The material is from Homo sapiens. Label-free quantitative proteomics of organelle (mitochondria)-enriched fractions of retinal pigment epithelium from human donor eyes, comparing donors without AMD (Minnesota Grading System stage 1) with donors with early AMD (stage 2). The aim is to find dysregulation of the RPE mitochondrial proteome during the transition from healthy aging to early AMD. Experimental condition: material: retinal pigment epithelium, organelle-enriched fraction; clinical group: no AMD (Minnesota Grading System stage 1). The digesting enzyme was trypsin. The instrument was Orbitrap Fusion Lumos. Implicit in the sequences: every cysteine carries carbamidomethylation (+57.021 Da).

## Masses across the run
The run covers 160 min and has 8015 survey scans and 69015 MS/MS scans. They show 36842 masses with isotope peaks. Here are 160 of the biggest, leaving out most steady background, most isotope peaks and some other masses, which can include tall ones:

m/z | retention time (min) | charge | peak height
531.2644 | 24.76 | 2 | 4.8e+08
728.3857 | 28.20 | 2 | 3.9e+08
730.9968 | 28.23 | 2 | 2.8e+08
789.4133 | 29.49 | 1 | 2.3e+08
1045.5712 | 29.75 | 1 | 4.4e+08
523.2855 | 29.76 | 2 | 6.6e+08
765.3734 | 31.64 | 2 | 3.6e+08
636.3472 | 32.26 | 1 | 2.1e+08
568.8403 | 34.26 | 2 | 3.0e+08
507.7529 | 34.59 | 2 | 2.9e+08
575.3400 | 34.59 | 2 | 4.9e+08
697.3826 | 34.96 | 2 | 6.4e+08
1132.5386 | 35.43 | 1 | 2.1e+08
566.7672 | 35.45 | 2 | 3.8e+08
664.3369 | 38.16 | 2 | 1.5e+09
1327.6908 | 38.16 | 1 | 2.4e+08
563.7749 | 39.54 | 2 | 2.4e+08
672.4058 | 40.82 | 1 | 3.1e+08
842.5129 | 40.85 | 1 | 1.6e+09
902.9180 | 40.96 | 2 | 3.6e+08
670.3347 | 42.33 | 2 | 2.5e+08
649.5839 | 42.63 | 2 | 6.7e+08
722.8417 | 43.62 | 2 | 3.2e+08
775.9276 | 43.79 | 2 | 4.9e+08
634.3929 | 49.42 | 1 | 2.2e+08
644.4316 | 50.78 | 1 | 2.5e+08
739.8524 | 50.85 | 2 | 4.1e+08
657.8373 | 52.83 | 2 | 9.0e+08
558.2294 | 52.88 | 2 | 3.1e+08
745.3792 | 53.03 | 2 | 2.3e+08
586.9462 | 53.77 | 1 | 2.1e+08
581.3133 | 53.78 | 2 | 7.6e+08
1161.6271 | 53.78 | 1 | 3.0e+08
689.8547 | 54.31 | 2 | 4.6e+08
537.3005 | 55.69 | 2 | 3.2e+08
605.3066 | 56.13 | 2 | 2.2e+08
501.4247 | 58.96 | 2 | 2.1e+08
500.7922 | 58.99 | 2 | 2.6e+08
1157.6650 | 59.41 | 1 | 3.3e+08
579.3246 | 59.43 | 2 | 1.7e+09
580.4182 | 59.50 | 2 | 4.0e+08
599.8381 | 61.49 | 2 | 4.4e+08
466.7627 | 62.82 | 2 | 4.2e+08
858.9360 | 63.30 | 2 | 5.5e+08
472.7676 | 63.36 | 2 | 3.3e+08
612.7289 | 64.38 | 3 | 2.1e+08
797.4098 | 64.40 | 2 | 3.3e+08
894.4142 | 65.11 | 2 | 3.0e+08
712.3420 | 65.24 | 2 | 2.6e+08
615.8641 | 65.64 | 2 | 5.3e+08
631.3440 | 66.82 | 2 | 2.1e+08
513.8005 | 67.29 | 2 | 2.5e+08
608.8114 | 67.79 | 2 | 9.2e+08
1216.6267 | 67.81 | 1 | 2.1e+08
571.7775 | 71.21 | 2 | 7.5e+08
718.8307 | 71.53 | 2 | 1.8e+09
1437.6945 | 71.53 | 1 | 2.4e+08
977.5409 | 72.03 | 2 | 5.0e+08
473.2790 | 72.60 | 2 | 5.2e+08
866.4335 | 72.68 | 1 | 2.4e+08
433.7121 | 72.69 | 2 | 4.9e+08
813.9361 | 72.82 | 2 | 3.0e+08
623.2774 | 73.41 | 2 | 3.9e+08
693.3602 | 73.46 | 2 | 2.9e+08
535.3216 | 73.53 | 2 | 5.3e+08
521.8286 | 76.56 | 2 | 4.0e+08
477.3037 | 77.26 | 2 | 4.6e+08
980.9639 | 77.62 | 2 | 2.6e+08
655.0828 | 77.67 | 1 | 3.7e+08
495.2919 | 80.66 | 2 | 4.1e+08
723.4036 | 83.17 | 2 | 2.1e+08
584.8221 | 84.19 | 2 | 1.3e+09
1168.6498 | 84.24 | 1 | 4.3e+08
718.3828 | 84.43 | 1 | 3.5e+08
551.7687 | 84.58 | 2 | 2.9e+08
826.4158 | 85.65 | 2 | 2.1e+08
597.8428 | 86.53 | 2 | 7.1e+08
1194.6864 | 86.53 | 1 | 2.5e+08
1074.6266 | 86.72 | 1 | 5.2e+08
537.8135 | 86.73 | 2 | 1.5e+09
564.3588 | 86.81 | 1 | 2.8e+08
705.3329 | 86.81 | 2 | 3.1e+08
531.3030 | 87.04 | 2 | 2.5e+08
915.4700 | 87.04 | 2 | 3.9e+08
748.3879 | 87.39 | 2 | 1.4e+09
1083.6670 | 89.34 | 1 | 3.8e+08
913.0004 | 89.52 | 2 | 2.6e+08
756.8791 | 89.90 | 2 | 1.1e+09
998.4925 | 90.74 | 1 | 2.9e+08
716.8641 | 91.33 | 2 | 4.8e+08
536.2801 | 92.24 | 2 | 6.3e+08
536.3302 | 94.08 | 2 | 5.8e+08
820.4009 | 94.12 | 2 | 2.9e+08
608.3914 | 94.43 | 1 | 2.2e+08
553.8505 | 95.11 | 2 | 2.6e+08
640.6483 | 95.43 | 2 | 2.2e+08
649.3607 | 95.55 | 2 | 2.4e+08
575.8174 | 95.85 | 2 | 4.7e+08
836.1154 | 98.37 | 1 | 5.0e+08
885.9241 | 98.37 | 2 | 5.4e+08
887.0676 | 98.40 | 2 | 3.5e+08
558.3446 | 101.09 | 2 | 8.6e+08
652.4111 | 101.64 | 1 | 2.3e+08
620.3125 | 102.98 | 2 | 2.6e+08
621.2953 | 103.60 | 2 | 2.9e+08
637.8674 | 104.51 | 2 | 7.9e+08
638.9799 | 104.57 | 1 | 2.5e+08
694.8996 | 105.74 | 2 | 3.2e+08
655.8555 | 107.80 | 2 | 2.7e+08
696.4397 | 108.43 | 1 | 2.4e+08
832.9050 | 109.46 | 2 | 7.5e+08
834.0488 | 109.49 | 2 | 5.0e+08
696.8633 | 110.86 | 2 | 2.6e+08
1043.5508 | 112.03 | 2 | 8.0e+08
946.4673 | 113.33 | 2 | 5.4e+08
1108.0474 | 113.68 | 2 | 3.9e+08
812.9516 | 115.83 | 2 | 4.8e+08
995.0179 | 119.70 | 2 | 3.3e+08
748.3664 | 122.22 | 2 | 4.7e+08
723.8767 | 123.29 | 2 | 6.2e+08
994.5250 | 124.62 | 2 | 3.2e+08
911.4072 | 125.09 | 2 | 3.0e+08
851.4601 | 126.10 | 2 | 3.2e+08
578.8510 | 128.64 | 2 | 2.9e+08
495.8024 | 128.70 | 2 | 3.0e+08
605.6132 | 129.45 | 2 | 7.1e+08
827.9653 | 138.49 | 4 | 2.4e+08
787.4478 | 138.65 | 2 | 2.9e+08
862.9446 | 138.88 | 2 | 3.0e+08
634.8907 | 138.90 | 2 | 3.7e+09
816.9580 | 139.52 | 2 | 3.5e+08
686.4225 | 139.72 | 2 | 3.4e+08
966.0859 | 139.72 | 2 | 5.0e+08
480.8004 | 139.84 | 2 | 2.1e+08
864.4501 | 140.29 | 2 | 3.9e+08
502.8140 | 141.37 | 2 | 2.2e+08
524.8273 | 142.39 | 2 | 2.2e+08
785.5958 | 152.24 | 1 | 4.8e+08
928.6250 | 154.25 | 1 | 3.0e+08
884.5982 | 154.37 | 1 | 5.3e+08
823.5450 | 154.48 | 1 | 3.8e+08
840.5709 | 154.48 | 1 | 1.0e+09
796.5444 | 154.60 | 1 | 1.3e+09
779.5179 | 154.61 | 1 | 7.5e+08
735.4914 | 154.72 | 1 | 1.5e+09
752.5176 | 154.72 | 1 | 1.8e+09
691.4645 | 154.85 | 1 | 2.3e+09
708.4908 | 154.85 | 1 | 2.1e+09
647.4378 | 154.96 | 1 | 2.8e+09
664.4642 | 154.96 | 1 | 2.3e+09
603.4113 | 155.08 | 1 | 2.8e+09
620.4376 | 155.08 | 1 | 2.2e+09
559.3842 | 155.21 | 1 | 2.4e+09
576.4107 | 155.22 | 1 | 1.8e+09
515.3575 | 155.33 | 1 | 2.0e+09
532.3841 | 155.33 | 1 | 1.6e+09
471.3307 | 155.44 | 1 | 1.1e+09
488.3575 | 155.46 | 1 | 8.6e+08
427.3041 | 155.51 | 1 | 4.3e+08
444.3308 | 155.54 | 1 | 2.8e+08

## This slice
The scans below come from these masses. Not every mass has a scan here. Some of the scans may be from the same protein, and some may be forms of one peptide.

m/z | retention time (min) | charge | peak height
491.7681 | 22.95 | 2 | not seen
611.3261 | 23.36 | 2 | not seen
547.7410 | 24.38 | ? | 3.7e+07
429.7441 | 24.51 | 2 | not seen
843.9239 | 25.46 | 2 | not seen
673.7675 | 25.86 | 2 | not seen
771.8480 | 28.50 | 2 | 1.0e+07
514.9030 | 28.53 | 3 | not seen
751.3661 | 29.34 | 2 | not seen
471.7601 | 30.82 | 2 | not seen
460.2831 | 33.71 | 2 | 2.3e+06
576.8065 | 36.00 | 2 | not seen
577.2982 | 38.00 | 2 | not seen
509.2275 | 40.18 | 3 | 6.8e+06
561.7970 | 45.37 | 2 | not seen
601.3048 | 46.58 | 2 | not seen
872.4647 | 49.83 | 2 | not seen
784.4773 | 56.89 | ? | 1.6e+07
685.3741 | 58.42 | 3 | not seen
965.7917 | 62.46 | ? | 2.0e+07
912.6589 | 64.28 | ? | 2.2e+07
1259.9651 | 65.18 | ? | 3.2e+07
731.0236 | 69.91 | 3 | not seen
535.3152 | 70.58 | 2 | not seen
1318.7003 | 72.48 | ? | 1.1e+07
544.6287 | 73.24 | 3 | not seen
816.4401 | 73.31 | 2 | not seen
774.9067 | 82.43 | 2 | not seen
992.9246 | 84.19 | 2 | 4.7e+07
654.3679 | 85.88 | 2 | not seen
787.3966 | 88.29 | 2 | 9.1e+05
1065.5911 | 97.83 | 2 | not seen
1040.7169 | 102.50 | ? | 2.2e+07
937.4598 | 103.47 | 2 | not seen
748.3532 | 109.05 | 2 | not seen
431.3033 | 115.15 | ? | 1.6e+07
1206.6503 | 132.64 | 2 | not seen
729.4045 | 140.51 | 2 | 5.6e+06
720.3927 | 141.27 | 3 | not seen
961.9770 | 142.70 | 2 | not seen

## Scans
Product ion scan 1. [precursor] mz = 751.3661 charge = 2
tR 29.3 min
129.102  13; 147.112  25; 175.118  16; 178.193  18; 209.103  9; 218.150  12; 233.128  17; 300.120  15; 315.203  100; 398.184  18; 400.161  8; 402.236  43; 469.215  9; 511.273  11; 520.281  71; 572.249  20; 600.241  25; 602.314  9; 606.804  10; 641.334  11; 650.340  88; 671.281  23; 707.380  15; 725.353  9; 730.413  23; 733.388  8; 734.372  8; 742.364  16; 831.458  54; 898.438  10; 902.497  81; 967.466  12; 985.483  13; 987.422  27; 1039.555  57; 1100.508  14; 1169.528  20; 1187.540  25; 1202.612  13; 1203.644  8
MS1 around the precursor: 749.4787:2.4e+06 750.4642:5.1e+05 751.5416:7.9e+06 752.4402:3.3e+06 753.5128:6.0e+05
Peak assignments: 147.112 y1+ +K, 218.150 y2+ +A, 315.203 y3+ +P, 402.236 y4+ +S, 730.413 y8+, 831.458 y9+ +T, 902.497 y10+ +A, 1039.555 y11+ +H, 520.281 y11++, 1202.612 y12+ +Y, 650.340 y13++ +P, 300.120 b3+ +SDP, 600.241 b5+ +YH, 671.281 b6+ +A, 987.422 b10+, 1100.508 b11+ +L, 1187.540 b12+ +S, 129.102 y1-H2O+, 511.273 y11-H2O++, 641.334 y13-H2O++, 1169.528 b12-H2O+, 572.249 a5+, 742.364 p-H2O++, 209.103 internal-HA, 398.184 internal-PYH
Interpretation: SDPYHATSGALSPAK (99%)

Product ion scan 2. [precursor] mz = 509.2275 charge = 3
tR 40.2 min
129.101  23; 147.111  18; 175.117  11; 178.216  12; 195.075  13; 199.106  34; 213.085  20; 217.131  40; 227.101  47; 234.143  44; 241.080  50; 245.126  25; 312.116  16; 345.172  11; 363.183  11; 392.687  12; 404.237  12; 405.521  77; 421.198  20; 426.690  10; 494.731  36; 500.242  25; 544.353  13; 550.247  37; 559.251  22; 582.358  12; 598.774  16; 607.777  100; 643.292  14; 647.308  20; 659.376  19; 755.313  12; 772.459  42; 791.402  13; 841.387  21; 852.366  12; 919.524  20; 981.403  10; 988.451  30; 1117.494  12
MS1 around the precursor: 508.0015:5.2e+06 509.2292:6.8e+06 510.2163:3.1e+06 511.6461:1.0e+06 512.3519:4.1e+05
Peak assignments: 147.111 y1+ +K, 234.143 y2+ +S, 363.183 y3+ +E, 500.242 y4+ +H, 647.308 y5+ +F, 392.687 y6++ +H, 841.387 y7+ +G, 421.198 y7++, 988.451 y8+ +F, 494.731 y8++, 1117.494 y9+ +E, 559.251 y9++, 607.777 y10++ +P, 405.521 y10+++, 643.292 y11++ +A, 241.080 b2+ +(-17.03)-QE, 312.116 b3+ +A, 129.101 y1-H2O+, 345.172 y3-H2O+, 550.247 y9-H2O++, 598.774 y10-H2O++, 213.085 a2+, 199.106 internal-PE-CO, 227.101 internal-PE
Interpretation: (-17.03)-QEAPEFGHFHESK (99%)

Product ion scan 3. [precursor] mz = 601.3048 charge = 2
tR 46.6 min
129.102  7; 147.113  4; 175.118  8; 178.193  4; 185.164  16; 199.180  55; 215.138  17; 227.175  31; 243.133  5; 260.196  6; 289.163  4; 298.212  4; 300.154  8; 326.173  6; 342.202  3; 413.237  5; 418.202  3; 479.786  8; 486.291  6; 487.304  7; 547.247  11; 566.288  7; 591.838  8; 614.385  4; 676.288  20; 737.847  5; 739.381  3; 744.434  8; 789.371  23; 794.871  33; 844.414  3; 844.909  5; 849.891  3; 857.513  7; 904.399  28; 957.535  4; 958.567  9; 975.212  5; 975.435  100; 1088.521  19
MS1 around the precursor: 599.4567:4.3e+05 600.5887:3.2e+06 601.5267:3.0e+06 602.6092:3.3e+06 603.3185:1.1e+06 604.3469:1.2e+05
Peak assignments: 175.118 y1+ +R, 289.163 y2+ +N, 418.202 y3+ +E, 547.247 y4+ +E, 676.288 y5+ +E, 789.371 y6+ +L, 904.399 y7+ +D, 975.435 y8+ +A, 1088.521 y9+ +L, 227.175 b2+ +IL, 298.212 b3+ +A, 413.237 b4+ +D, 199.180 a2+, 215.138 internal-LE-CO, 243.133 internal-LE, 300.154 internal-LAD
Interpretation: ILADLEEENR (99%)

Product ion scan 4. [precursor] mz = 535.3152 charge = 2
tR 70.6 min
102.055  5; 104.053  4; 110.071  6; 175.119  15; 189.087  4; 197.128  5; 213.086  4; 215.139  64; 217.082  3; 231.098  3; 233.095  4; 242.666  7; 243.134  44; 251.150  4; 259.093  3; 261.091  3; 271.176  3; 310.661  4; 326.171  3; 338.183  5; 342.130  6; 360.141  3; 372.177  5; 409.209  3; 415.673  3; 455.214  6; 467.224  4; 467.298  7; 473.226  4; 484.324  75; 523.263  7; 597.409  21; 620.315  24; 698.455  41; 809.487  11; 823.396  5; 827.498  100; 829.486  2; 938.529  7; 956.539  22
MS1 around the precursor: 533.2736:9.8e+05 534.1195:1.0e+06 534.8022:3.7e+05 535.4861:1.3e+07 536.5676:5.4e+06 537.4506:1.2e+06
Peak assignments: 175.119 y1+ +R, 484.324 y4+ +PVI, 242.666 y4++, 597.409 y5+ +L, 698.455 y6+ +T, 827.498 y7+ +E, 956.539 y8+ +E, 243.134 b2+ +LE, 372.177 b3+ +E, 473.226 b4+ +T, 271.176 y2-NH3+, 467.298 y4-NH3+, 809.487 y7-H2O+, 938.529 y8-H2O+, 455.214 b4-H2O+, 215.139 a2+, 197.128 internal-PV, 213.086 internal-ET-H2O, 231.098 internal-ET, 259.093 internal-EE, 342.130 internal-EET-H2O, 360.141 internal-EET, 102.055 imm(E)
Interpretation: LEETLPVIR (99%)

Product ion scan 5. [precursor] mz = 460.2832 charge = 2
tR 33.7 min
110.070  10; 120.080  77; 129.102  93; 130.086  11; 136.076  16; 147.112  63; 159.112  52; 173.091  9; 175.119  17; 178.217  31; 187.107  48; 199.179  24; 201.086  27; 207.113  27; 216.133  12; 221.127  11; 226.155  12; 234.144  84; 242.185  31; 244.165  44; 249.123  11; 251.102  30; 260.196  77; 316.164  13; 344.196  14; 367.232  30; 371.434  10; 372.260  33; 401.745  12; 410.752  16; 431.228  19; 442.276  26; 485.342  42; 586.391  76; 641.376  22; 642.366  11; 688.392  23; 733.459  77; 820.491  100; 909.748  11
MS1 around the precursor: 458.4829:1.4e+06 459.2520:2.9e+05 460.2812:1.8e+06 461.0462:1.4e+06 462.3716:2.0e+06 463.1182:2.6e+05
Peak assignments: 147.112 y1+ +K, 244.165 y2+ +P, 372.260 y3+ +K, 485.342 y4+ +I, 586.391 y5+ +T, 733.459 y6+ +F, 367.232 y6++, 820.491 y7+ +S, 410.752 y7++, 187.107 b2+ +VS, 129.102 y1-H2O+, 130.086 y1-NH3+, 226.155 y2-H2O+, 401.745 y7-H2O++, 316.164 b3-H2O+, 159.112 a2+, 221.127 internal-FT-CO, 242.185 internal-IK, 249.123 internal-FT, 120.080 imm(F)
Interpretation: VSFTIKPK (99%)

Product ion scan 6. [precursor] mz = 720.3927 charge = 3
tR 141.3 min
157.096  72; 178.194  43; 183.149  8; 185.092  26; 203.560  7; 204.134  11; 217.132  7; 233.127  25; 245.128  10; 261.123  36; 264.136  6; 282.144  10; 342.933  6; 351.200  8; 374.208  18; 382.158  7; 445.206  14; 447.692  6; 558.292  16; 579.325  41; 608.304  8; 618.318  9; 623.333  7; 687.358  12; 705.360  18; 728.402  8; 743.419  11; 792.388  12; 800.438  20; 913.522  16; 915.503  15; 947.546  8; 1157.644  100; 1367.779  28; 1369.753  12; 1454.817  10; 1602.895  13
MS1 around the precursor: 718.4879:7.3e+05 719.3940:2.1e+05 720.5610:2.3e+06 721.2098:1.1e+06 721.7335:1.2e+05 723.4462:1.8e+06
Peak assignments: 204.134 y2+ +GK, 351.200 y3+ +F, 743.419 y7+, 800.438 y8+ +G, 913.522 y9+ +L, 1157.644 y11+ +PF, 579.325 y11++, 1367.779 y13+ +PI, 1454.817 y14+ +S, 185.092 b2+ +SP, 282.144 b3+ +P, 445.206 b4+ +Y, 558.292 b5+ +I, 705.360 b6+ +F, 792.388 b7+ +S, 264.136 b3-H2O+, 157.096 a2+, 217.132 internal-PF-CO, 233.127 internal-PY-CO, 245.128 internal-PF, 261.123 internal-PY, 374.208 internal-PYI, 608.304 internal-PYIFS, 623.333 internal-PFLGHA
Interpretation: SPPYIFSPIPFLGHAIAFGK (99%)

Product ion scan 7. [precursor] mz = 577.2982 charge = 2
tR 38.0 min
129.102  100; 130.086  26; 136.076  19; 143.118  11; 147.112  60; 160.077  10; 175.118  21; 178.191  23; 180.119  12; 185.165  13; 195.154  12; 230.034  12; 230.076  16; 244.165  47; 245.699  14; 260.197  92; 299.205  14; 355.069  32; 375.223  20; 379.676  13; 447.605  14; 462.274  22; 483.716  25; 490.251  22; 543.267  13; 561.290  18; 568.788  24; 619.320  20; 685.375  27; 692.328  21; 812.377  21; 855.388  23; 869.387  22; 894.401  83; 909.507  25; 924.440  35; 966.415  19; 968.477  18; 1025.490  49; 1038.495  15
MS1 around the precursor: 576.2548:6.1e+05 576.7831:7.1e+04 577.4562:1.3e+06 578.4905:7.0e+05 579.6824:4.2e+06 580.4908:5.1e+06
Peak assignments: 147.112 y1+ +K, 260.197 y2+ +L, 375.223 y3+ +D, 490.251 y4+ +N(+0.98), 561.290 y5+ +A, 692.328 y6+ +M, 855.388 y7+ +Y, 968.477 y8+ +L, 1025.490 y9+ +G, 299.205 b3+ +KGL, 462.274 b4+ +Y, 894.401 b8+, 129.102 y1-H2O+, 130.086 y1-NH3+, 543.267 y5-H2O+, 568.788 p-NH3++, 136.076 imm(Y)
Interpretation: KGLYMAN(+0.98)DLK (99%)

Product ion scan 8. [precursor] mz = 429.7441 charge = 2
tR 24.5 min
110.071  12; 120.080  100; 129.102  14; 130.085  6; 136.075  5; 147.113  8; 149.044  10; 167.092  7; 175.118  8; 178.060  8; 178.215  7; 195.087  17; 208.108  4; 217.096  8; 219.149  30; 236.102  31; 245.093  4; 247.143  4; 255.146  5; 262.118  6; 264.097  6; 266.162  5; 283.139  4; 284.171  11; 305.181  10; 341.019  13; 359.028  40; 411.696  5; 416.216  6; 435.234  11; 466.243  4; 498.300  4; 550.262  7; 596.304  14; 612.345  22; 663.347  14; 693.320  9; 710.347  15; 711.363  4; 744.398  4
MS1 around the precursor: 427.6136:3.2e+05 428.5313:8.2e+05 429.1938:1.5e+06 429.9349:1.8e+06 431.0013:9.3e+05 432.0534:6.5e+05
Peak assignments: 147.113 y1+ +K, 284.171 y2+ +H, 498.300 y4+ +TL, 612.345 y5+ +N, 247.143 b2+ +FV, 129.102 y1-H2O+, 130.085 y1-NH3+, 266.162 y2-H2O+, 219.149 a2+, 466.243 internal-NTLH, 110.071 imm(H), 120.080 imm(F)
Interpretation: FVNTLHK (95%)

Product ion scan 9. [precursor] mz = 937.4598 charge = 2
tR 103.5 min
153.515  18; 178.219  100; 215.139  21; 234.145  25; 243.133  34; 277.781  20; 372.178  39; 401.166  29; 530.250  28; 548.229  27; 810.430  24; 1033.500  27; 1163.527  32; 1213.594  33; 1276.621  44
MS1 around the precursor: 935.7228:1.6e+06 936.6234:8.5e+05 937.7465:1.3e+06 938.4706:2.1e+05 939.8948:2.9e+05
Peak assignments: 234.145 y2+ +SK, 810.430 y8+, 1213.594 y12+, 401.166 b4+, 548.229 b5+ +F
Interpretation: DDLGFITSSQSAAYAISK (90%)

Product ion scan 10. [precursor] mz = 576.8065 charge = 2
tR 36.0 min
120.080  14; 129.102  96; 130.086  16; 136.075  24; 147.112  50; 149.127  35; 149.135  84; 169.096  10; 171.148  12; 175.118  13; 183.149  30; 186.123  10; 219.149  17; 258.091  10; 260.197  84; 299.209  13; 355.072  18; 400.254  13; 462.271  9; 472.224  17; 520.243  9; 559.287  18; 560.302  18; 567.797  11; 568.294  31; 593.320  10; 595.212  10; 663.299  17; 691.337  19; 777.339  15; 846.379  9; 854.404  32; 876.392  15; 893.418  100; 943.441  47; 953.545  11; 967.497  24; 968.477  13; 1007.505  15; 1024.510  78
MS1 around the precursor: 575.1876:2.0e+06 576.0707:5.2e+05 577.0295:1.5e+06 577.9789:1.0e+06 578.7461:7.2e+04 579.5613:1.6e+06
Relative to scan 7, the neutral mass is about 0.98 Da lighter. The peaks in common include that scan's b3+, b4+, y1+ and y2+. Moved by the same mass: that scan's b8+ to 893.418, y5+ to 560.302, y6+ to 691.337, y7+ to 854.404, y8+ to 967.497.
Peak assignments: 147.112 y1+ +K, 260.197 y2+ +L, 560.302 y5+ +AND, 691.337 y6+ +M, 854.404 y7+ +Y, 967.497 y8+ +L, 1024.510 y9+ +G, 186.123 b2+ +KG, 299.209 b3+ +L, 462.271 b4+ +Y, 893.418 b8+, 129.102 y1-H2O+, 130.086 y1-NH3+, 169.096 b2-NH3+, 876.392 b8-NH3+, 567.797 p-H2O++, 568.294 p-NH3++, 136.075 imm(Y)
Interpretation: KGLYMANDLK (99%)

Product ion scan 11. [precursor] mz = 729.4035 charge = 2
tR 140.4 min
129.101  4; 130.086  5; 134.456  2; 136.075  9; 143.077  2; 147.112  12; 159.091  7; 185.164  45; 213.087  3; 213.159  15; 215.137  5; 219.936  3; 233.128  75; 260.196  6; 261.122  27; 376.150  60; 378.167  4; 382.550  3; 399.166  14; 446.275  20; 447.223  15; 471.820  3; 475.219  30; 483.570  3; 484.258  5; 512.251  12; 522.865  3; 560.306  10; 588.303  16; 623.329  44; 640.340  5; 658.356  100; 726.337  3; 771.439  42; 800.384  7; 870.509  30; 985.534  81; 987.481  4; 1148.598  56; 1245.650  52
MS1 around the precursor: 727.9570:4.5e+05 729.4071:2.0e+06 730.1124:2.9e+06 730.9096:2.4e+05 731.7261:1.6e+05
Peak assignments: 147.112 y1+ +K, 260.196 y2+ +L, 446.275 y3+ +W, 658.356 y5+ +PD, 771.439 y6+ +L, 870.509 y7+ +V, 985.534 y8+ +D, 1148.598 y9+ +Y, 1245.650 y10+ +P, 623.329 y10++, 213.159 b2+ +VI, 588.303 b5+ +PYD, 129.101 y1-H2O+, 130.086 y1-NH3+, 640.340 y5-H2O+, 185.164 a2+, 560.306 a5+, 213.087 internal-PD, 233.128 internal-PY-CO, 261.122 internal-PY, 376.150 internal-PYD, 378.167 internal-YDV, 399.166 internal-PDW, 475.219 internal-PYDV, 512.251 internal-LPDW, 136.075 imm(Y), 159.091 imm(W)
Interpretation: VIPYDVLPDWLK (99%)

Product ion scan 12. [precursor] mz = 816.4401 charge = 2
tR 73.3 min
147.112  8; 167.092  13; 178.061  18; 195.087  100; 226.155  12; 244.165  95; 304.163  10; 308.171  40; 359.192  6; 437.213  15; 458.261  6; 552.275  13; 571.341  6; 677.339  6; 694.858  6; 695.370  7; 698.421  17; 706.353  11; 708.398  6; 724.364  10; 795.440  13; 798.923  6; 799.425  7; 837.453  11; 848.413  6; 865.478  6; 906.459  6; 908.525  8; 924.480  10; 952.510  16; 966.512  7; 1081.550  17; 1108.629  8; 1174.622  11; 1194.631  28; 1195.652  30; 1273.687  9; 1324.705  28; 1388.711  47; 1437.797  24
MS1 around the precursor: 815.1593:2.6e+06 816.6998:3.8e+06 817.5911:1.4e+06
Peak assignments: 147.112 y1+ +K, 244.165 y2+ +P, 359.192 y3+ +D, 458.261 y4+ +V, 571.341 y5+ +L, 708.398 y6+ +H, 795.440 y7+ +S, 908.525 y8+ +L, 1108.629 y10+ +SL, 1195.652 y11+ +S, 1324.705 y12+ +E, 1437.797 y13+ +L, 195.087 b2+ +GH, 308.171 b3+ +L, 437.213 b4+ +E, 724.364 b7+ +SSL, 837.453 b8+ +L, 924.480 b9+ +S, 1174.622 b11+ +HL, 1273.687 b12+ +V, 1388.711 b13+ +D, 694.858 b13++, 226.155 y2-H2O+, 706.353 b7-H2O+, 906.459 b9-H2O+, 167.092 a2+
Interpretation: GHLESSLLSHLVDPK (99%)

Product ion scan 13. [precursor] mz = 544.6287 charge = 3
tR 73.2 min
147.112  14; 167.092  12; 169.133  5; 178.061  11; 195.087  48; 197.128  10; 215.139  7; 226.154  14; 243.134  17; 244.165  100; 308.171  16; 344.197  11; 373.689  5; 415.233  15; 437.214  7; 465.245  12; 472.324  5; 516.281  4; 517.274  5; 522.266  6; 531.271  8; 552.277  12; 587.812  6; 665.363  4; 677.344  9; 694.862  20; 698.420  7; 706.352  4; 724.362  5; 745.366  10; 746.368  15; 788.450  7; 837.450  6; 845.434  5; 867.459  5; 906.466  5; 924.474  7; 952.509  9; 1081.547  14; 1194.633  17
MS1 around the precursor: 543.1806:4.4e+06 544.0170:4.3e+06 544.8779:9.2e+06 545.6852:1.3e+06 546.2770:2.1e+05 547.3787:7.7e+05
The same neutral mass as scan 12, at another charge and at about the same time. Recurring here: that scan's b3+, b4+, b7+, b8+, b9+, b13++, y1+ and y2+.
Peak assignments: 147.112 y1+ +K, 244.165 y2+ +P, 195.087 b2+ +GH, 308.171 b3+ +L, 437.214 b4+ +E, 724.362 b7+ +SSL, 837.450 b8+ +L, 924.474 b9+ +S, 531.271 b10++ +H, 587.812 b11++ +L, 694.862 b13++ +VD, 226.154 y2-H2O+, 706.352 b7-H2O+, 906.466 b9-H2O+, 522.266 b10-H2O++, 167.092 a2+, 215.139 internal-LE-CO, 243.134 internal-LE, 465.245 internal-HLVD
Interpretation: GHLESSLLSHLVDPK (99%)

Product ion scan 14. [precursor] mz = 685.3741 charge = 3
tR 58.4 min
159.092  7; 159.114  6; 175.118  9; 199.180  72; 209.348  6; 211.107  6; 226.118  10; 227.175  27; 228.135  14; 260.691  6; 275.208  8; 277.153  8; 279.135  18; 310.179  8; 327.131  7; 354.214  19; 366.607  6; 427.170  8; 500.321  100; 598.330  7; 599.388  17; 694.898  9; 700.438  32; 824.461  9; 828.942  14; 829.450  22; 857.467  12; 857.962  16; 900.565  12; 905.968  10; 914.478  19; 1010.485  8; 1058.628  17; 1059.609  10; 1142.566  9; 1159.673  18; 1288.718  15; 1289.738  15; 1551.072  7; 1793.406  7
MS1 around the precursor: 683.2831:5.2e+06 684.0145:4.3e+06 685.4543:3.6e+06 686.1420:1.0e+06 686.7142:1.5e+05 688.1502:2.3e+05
Peak assignments: 275.208 y2+ +KK, 500.321 y4+ +PQ, 599.388 y5+ +V, 700.438 y6+ +T, 900.565 y8+ +SI, 1058.628 y10+ +GT, 1159.673 y11+ +T, 1288.718 y12+ +E, 828.942 y16++, 857.467 y17++ +G, 914.478 y18++ +N, 227.175 b2+ +LL, 905.968 y18-NH3++, 199.180 a2+, 226.118 internal-PQ, 228.135 internal-LN, 327.131 internal-GPGD, 354.214 internal-PQK, 829.450 y16++ iso1, 857.962 y17++ iso1
Interpretation: LLNGPGDVETGTSITVPQKK (99%)

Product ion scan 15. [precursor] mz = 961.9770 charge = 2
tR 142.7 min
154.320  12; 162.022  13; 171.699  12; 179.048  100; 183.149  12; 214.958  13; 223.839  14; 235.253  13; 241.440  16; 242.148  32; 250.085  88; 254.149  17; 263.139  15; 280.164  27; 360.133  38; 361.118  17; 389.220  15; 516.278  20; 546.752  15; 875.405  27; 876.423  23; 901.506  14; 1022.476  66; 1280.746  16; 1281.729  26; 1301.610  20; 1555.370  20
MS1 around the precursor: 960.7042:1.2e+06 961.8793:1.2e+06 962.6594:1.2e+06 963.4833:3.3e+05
Peak assignments: 179.048 y1+ +C, 250.085 y2+ +A, 254.149 b3+ +GPV, 516.278 b5+ +YV, 875.405 b8+ +ACQ, 1022.476 b9+ +F, 360.133 y3-H2O+, 361.118 y3-NH3+, 242.148 internal-LQ, 263.139 internal-VY
Interpretation: GPVYVACQFPISLLQAC (90%)

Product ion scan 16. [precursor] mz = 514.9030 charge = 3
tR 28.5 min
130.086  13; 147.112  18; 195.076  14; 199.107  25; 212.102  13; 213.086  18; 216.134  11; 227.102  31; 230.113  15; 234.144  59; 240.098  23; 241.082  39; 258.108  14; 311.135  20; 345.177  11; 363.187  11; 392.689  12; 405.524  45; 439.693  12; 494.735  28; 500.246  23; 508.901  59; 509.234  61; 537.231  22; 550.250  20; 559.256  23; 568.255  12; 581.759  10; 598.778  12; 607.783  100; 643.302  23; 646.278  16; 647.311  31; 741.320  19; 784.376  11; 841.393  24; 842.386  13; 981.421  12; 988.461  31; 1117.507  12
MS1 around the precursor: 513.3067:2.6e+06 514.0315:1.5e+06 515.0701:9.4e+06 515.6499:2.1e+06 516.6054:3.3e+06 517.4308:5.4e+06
Against scan 2, the neutral mass is about 17.03 Da heavier. Recurring here: scan 2's y7+, y8+, y8++, y9+, y9++, y10++, y10+++ and y11++. Shifted by that mass: that scan's b2+ to 258.108.
Peak assignments: 147.112 y1+ +K, 234.144 y2+ +S, 363.187 y3+ +E, 500.246 y4+ +H, 647.311 y5+ +F, 784.376 y6+ +H, 392.689 y6++, 841.393 y7+ +G, 988.461 y8+ +F, 494.735 y8++, 1117.507 y9+ +E, 559.256 y9++, 607.783 y10++ +P, 405.524 y10+++, 643.302 y11++ +A, 258.108 b2+ +QE, 130.086 y1-NH3+, 216.134 y2-H2O+, 345.177 y3-H2O+, 550.250 y9-H2O++, 598.778 y10-H2O++, 240.098 b2-H2O+, 241.082 b2-NH3+, 311.135 b3-H2O+, 537.231 b5-H2O+, 741.320 b7-H2O+, 439.693 b8-H2O++, 581.759 b10-H2O++, 646.278 b11-H2O++, 230.113 a2+, 508.901 p-H2O+++, 199.107 internal-PE-CO, 227.102 internal-PE, 568.255 internal-PEFGH, 509.234 p-H2O+++ iso1
Interpretation: QEAPEFGHFHESK (99%)

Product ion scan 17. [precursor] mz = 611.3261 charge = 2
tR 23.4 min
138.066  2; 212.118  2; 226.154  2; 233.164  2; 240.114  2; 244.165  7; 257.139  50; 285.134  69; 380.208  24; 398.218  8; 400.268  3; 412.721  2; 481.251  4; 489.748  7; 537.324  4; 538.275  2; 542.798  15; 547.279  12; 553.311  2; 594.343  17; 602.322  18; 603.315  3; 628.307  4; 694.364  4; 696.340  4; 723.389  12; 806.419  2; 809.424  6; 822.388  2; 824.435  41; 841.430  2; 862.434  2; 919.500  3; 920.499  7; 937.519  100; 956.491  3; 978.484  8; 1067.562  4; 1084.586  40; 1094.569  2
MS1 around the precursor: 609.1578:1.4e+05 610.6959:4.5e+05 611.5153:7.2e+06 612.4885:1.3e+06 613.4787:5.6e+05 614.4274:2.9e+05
Peak assignments: 244.165 y2+ +PK, 400.268 y3+ +R, 537.324 y4+ +H, 594.343 y5+ +G, 723.389 y6+ +E, 824.435 y7+ +T, 412.721 y7++, 937.519 y8+ +L, 1084.586 y9+ +F, 542.798 y9++, 285.134 b2+ +HF, 398.218 b3+ +L, 628.307 b5+ +TE, 822.388 b7+ +GH, 978.484 b8+ +R, 489.748 b8++, 538.275 b9++ +P, 226.154 y2-H2O+, 806.419 y7-H2O+, 920.499 y8-NH3+, 1067.562 y9-NH3+, 380.208 b3-H2O+, 481.251 b4-H2O+, 257.139 a2+, 602.322 p-H2O++
Interpretation: HFLTEGHRPK (99%)

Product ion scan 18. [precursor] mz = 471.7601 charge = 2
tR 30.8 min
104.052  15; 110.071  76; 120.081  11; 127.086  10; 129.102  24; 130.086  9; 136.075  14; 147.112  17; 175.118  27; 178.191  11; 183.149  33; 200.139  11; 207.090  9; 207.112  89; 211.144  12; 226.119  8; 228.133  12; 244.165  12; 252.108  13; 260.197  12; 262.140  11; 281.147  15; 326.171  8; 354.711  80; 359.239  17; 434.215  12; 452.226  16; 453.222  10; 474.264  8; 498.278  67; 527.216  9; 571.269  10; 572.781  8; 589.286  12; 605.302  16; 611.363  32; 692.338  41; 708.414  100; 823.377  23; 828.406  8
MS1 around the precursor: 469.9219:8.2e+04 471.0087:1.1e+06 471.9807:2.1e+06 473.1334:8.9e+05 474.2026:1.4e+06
Peak assignments: 175.118 y1+ +R, 498.278 y4+ +SHV, 611.363 y5+ +I, 708.414 y6+ +P, 354.711 y6++, 207.112 a2+, 183.149 internal-PI-CO, 211.144 internal-PI, 110.071 imm(H), 120.081 imm(F)
Interpretation: SFPISHVR (98%)

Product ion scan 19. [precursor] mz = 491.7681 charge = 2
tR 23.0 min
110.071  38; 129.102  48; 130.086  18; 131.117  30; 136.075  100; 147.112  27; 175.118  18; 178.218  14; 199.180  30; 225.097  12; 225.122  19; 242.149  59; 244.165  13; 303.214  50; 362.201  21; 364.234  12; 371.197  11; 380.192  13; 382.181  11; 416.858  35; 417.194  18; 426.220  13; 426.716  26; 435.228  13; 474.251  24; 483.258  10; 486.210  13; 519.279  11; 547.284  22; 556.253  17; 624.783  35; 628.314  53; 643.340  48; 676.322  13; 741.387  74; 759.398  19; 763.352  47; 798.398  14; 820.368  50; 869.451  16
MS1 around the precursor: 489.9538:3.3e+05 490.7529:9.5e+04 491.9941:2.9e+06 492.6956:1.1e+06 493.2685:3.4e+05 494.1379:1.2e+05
Peak assignments: 147.112 y1+ +K, 362.201 y3+ +SQ, 628.314 y5+ +HE, 741.387 y6+ +L, 371.197 y6++, 869.451 y7+ +Q, 435.228 y7++, 242.149 b2+ +LQ, 129.102 y1-H2O+, 130.086 y1-NH3+, 426.220 y7-H2O++, 426.716 y7-NH3++, 225.122 b2-NH3+, 483.258 p-NH3++, 380.192 internal-LHE, 110.071 imm(H)
Interpretation: LQLHESQK (99%)

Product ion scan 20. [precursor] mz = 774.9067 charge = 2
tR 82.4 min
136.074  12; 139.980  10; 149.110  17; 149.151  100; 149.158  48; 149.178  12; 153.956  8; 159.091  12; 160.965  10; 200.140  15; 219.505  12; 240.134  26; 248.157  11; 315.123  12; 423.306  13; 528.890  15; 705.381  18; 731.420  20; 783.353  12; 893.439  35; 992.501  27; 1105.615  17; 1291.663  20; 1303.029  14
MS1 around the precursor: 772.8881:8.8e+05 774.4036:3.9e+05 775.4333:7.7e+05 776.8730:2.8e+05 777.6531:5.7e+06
Peak assignments: 248.157 y2+ +TK, 705.381 y7+, 893.439 y9+ +GM, 992.501 y10+ +V, 1291.663 y12+ +WL, 240.134 b2-H2O+, 159.091 imm(W)
Interpretation: KEWLVGMLGAESTK (90%)

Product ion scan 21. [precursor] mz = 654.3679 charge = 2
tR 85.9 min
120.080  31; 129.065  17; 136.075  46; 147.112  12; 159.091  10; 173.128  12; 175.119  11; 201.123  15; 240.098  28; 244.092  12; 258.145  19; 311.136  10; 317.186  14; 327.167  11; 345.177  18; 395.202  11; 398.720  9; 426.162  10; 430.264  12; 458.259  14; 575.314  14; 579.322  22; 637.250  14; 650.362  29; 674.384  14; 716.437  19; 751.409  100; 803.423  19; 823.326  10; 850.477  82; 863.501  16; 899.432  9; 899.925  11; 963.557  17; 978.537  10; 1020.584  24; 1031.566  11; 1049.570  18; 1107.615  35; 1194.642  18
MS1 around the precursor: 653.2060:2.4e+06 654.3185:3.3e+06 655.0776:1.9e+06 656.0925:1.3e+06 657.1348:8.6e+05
Peak assignments: 175.119 y1+ +R, 395.202 y3+ +YG, 579.322 y5+ +AL, 650.362 y6+ +A, 751.409 y7+ +T, 850.477 y8+ +V, 963.557 y9+ +L, 1020.584 y10+ +G, 1107.615 y11+ +S, 1194.642 y12+ +S, 201.123 b2+ +LS, 345.177 b4+ +SG, 458.259 b5+ +L, 327.167 b4-H2O+, 173.128 a2+, 430.264 a5+, 258.145 internal-SGL, 136.075 imm(Y)
Interpretation: LSSGLVTAALYGR (99%)

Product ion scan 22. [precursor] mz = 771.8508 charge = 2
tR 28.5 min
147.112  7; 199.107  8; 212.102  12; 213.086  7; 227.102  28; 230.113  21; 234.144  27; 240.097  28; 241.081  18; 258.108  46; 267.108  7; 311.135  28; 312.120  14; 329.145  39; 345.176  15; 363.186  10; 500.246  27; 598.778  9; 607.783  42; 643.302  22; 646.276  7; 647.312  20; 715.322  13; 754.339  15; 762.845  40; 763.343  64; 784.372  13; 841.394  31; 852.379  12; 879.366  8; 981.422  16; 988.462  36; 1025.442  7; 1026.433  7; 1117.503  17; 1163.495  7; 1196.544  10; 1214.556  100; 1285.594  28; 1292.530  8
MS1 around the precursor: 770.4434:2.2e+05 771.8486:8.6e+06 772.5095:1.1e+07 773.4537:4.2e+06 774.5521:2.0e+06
Same neutral mass as scan 16, at another charge and at about the same time. The peaks in common include that scan's y4+, y5+, y6+, y7+, y8+, y9+, y10++ and y11++.
Peak assignments: 147.112 y1+ +K, 234.144 y2+ +S, 363.186 y3+ +E, 500.246 y4+ +H, 647.312 y5+ +F, 784.372 y6+ +H, 841.394 y7+ +G, 988.462 y8+ +F, 1117.503 y9+ +E, 1214.556 y10+ +P, 607.783 y10++, 1285.594 y11+ +A, 643.302 y11++, 258.108 b2+ +QE, 329.145 b3+ +A, 345.176 y3-H2O+, 1196.544 y10-H2O+, 598.778 y10-H2O++, 240.097 b2-H2O+, 241.081 b2-NH3+, 311.135 b3-H2O+, 312.120 b3-NH3+, 879.366 b8-NH3+, 1025.442 b9-H2O+, 1026.433 b9-NH3+, 1163.495 b10-NH3+, 1292.530 b11-NH3+, 646.276 b11-H2O++, 230.113 a2+, 762.845 p-H2O++, 763.343 p-NH3++, 199.107 internal-PE-CO, 227.102 internal-PE, 267.108 internal-HE, 715.322 internal-PEFGHF
Interpretation: QEAPEFGHFHESK (99%)

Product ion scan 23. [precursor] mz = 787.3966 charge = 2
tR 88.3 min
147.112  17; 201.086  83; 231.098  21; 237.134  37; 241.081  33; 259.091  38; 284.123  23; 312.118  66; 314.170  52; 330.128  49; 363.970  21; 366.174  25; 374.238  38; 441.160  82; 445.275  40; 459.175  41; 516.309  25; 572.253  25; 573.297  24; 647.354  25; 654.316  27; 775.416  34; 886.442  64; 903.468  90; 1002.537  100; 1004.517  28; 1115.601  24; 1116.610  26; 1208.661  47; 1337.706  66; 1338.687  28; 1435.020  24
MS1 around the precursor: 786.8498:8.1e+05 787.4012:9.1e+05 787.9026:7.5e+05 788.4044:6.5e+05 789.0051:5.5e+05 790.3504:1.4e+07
Peak assignments: 147.112 y1+ +K, 374.238 y3+ +NI, 445.275 y4+ +A, 516.309 y5+ +A, 647.354 y6+ +M, 775.416 y7+ +Q, 903.468 y8+ +Q, 1002.537 y9+ +V, 259.091 b2+ +EE, 330.128 b3+ +A, 572.253 b5+ +EL, 886.442 y8-NH3+, 241.081 b2-H2O+, 312.118 b3-H2O+, 441.160 b4-H2O+, 231.098 a2+, 201.086 internal-EA, 314.170 internal-AEL
Interpretation: EEAELVQQMAANIK (99%)

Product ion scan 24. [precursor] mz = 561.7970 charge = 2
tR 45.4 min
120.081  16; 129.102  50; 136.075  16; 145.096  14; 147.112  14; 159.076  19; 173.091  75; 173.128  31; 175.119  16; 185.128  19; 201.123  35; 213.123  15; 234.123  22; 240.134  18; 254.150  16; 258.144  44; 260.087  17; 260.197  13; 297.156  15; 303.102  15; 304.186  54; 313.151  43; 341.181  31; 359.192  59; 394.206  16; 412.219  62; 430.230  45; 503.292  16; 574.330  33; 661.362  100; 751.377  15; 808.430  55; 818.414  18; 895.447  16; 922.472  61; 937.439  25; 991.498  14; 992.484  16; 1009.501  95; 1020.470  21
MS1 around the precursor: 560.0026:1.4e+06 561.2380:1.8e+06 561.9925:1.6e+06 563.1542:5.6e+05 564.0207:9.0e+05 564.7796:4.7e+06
Peak assignments: 175.119 y1+ +R, 503.292 y4+ +NLT, 574.330 y5+ +A, 661.362 y6+ +S, 808.430 y7+ +F, 922.472 y8+ +N, 1009.501 y9+ +S, 201.123 b2+ +IS, 991.498 y9-H2O+, 992.484 y9-NH3+, 297.156 b3-H2O+, 173.128 a2+, 120.081 imm(F)
Interpretation: ISNFSANLTR (99%)

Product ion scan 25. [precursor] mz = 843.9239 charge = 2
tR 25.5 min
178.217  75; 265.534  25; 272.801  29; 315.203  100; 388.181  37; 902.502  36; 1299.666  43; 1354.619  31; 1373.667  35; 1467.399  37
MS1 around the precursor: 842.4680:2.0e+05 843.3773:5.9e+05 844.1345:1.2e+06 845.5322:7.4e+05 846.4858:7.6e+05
Peak assignments: 315.203 y3+ +PAK, 902.502 y10+, 1299.666 y13+ +PYH, 388.181 b4+, 1354.619 b14-H2O+
Interpretation: GKSDPYHATSGALSPAK (60%); something else (40%)

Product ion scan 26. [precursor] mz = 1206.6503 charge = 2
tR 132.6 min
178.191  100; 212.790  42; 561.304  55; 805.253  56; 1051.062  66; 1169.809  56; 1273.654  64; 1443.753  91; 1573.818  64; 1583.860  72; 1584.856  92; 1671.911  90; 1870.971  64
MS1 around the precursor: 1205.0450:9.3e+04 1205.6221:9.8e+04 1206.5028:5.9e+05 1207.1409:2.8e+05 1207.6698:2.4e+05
Peak assignments: 561.304 y5+, 1273.654 y11+, 1443.753 y13+ +GI, 1671.911 y15+ +VE, 1870.971 y18+ +AGA
Interpretation: ILISDAGAVEGITQQEILGVETR (60%); something else (40%)

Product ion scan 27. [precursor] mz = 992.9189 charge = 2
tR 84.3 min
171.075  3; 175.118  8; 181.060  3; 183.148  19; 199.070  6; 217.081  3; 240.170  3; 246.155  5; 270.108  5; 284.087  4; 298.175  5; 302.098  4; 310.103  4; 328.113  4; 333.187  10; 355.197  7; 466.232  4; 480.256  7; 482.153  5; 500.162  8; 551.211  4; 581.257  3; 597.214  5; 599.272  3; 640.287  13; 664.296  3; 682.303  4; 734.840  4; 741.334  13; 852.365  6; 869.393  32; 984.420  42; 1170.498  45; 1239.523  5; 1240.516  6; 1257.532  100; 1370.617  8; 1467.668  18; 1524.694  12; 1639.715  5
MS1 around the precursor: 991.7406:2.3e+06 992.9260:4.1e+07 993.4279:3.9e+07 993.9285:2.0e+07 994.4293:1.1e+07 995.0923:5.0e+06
Peak assignments: no assignments
Interpretation: no peptide assigned

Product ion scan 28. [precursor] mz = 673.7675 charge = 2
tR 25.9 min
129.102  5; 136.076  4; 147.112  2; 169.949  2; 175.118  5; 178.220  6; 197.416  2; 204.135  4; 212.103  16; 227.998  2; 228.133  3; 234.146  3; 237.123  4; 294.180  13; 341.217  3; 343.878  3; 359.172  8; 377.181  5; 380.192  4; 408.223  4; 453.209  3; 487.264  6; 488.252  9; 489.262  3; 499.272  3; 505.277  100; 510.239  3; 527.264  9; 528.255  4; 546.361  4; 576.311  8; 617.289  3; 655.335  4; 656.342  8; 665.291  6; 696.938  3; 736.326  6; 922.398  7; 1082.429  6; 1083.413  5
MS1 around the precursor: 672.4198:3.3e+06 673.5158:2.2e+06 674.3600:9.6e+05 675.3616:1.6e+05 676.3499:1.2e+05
Peak assignments: 175.118 y1+ +R, 453.209 y3+ +YD, 665.291 y5+ +PD, 736.326 y6+ +A, 922.398 y8+ +GE, 1082.429 y9+ +C, 237.123 a2+, 136.076 imm(Y)
Interpretation: YTCGEAPDYDR (90%)

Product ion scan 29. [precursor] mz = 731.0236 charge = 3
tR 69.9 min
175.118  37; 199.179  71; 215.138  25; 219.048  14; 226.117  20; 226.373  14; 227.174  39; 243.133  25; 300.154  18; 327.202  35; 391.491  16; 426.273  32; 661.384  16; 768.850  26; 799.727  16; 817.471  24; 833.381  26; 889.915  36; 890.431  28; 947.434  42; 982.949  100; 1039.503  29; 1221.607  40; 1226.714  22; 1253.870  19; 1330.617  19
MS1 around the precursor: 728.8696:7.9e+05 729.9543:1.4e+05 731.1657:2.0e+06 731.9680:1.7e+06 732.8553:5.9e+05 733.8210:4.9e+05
Peak assignments: 175.118 y1+ +R, 768.850 y12++, 833.381 y13++ +E, 889.915 y14++ +L, 947.434 y15++ +D, 982.949 y16++ +A, 1039.503 y17++ +L, 227.174 b2+ +IL, 199.179 a2+, 215.138 internal-LE-CO, 243.133 internal-LE, 300.154 internal-LAD
Interpretation: ILADLEEENRNLQAEYDR (90%)

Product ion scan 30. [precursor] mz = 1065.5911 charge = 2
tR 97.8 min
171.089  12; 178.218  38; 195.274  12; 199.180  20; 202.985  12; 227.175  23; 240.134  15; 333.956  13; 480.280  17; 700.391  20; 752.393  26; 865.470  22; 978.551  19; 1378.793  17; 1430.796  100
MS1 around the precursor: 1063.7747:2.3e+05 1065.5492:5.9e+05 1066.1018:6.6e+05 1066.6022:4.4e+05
Peak assignments: 480.280 y4+, 752.393 y7+ +GTN, 865.470 y8+ +L, 978.551 y9+ +I, 1430.796 y13+, 227.175 b2+ +LL, 700.391 b6+, 1378.793 b12+, 199.180 a2+
Interpretation: LLESEKPNLQILGTNSFVK (90%)

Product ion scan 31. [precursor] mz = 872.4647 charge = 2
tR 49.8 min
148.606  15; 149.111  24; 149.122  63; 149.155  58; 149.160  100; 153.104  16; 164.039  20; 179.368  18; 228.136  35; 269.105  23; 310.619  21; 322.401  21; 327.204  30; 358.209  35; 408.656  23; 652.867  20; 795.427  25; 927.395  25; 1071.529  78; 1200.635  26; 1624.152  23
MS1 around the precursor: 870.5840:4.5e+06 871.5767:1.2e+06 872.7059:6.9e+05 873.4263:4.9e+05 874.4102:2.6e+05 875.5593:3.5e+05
Peak assignments: 358.209 y3+ +PNK, 1071.529 y10+, 228.136 b2+ +LN, 327.204 b3+ +V, 1200.635 b11+
Interpretation: LNVFAKPEATEVSPNK (90%)

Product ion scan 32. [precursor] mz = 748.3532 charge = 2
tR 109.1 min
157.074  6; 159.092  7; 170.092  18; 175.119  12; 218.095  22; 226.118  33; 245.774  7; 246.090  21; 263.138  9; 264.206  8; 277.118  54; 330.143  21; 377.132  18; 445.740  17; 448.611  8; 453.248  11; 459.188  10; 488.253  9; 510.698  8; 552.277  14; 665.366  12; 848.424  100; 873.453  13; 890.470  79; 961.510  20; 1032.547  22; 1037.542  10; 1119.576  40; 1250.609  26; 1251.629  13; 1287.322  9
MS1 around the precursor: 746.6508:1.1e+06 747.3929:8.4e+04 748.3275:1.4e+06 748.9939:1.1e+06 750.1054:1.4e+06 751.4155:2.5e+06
Peak assignments: 175.119 y1+ +R, 848.424 y7+, 961.510 y8+ +L, 1032.547 y9+ +A, 1119.576 y10+ +S, 1250.609 y11+ +M, 246.090 b2+ +NM, 377.132 b3+ +M, 218.095 a2+
Interpretation: NMMSALPSNFLDR (99%)

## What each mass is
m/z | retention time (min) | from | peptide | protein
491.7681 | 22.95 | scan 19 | LQLHESQK | CTTN
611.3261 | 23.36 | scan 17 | HFLTEGHRPK | CERS4
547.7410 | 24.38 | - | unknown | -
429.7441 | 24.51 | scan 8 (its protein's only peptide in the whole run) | FVNTLHK | SLC15A2 (rests on one peptide)
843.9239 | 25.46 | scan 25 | GKSDPYHATSGALSPAK (uncertain) | GJA1, if the peptide is right
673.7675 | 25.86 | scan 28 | YTCGEAPDYDR | GSTM3
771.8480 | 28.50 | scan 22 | QEAPEFGHFHESK | SLC39A12
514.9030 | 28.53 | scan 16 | QEAPEFGHFHESK | SLC39A12
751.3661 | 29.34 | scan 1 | SDPYHATSGALSPAK | GJA1
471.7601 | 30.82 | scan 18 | SFPISHVR | GJA1
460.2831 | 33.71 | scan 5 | VSFTIKPK | ABCC5
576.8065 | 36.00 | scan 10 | KGLYMANDLK | GSTK1
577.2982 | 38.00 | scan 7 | KGLYMAN(+0.98)DLK | GSTK1
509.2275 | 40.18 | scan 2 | (-17.03)-QEAPEFGHFHESK | SLC39A12
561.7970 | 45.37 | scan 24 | ISNFSANLTR | CHRNA3
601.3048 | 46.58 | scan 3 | ILADLEEENR | DMD
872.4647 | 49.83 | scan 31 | LNVFAKPEATEVSPNK | BCAM
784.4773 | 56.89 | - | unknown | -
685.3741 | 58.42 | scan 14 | LLNGPGDVETGTSITVPQKK | TMEM165
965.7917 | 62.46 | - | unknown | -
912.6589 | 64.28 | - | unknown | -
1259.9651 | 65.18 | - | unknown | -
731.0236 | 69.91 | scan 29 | ILADLEEENRNLQAEYDR | DMD
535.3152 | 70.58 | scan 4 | LEETLPVIR | GET3
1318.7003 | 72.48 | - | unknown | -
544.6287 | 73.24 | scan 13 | GHLESSLLSHLVDPK | B3GAT3
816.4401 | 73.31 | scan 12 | GHLESSLLSHLVDPK | B3GAT3
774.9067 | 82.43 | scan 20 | KEWLVGMLGAESTK | TOP2B
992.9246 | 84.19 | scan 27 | unknown | -
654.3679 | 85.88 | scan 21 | LSSGLVTAALYGR | BTD
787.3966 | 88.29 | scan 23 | EEAELVQQMAANIK | TMEM120B
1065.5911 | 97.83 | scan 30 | LLESEKPNLQILGTNSFVK | EFR3B
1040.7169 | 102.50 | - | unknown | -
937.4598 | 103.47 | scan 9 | DDLGFITSSQSAAYAISK | SLC37A4
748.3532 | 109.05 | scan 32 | NMMSALPSNFLDR | EFR3B
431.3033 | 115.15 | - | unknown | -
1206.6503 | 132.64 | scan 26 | ILISDAGAVEGITQQEILGVETR (uncertain) | TCTN2, if the peptide is right
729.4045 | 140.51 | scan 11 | VIPYDVLPDWLK | ADIPOR1
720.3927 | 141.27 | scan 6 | SPPYIFSPIPFLGHAIAFGK | CYP51A1
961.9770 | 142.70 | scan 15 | GPVYVACQFPISLLQAC | ATP1B3

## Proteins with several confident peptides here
- Scans 1 and 18: 2 peptides of Gap junction alpha-1 protein (GJA1, P17302). These scans cover residues 69-76 and 244-258 of its 382 residues. Scan 25 may belong here too.
- Scans 3 and 29: 2 peptides of Dystrophin (DMD, P11532). These scans cover residues 3509-3526 of its 3685 residues.
- Scans 30 and 32: 2 peptides of Protein EFR3 homolog B (EFR3B, Q9Y2G0). These scans cover residues 106-124 and 446-458 of its 817 residues.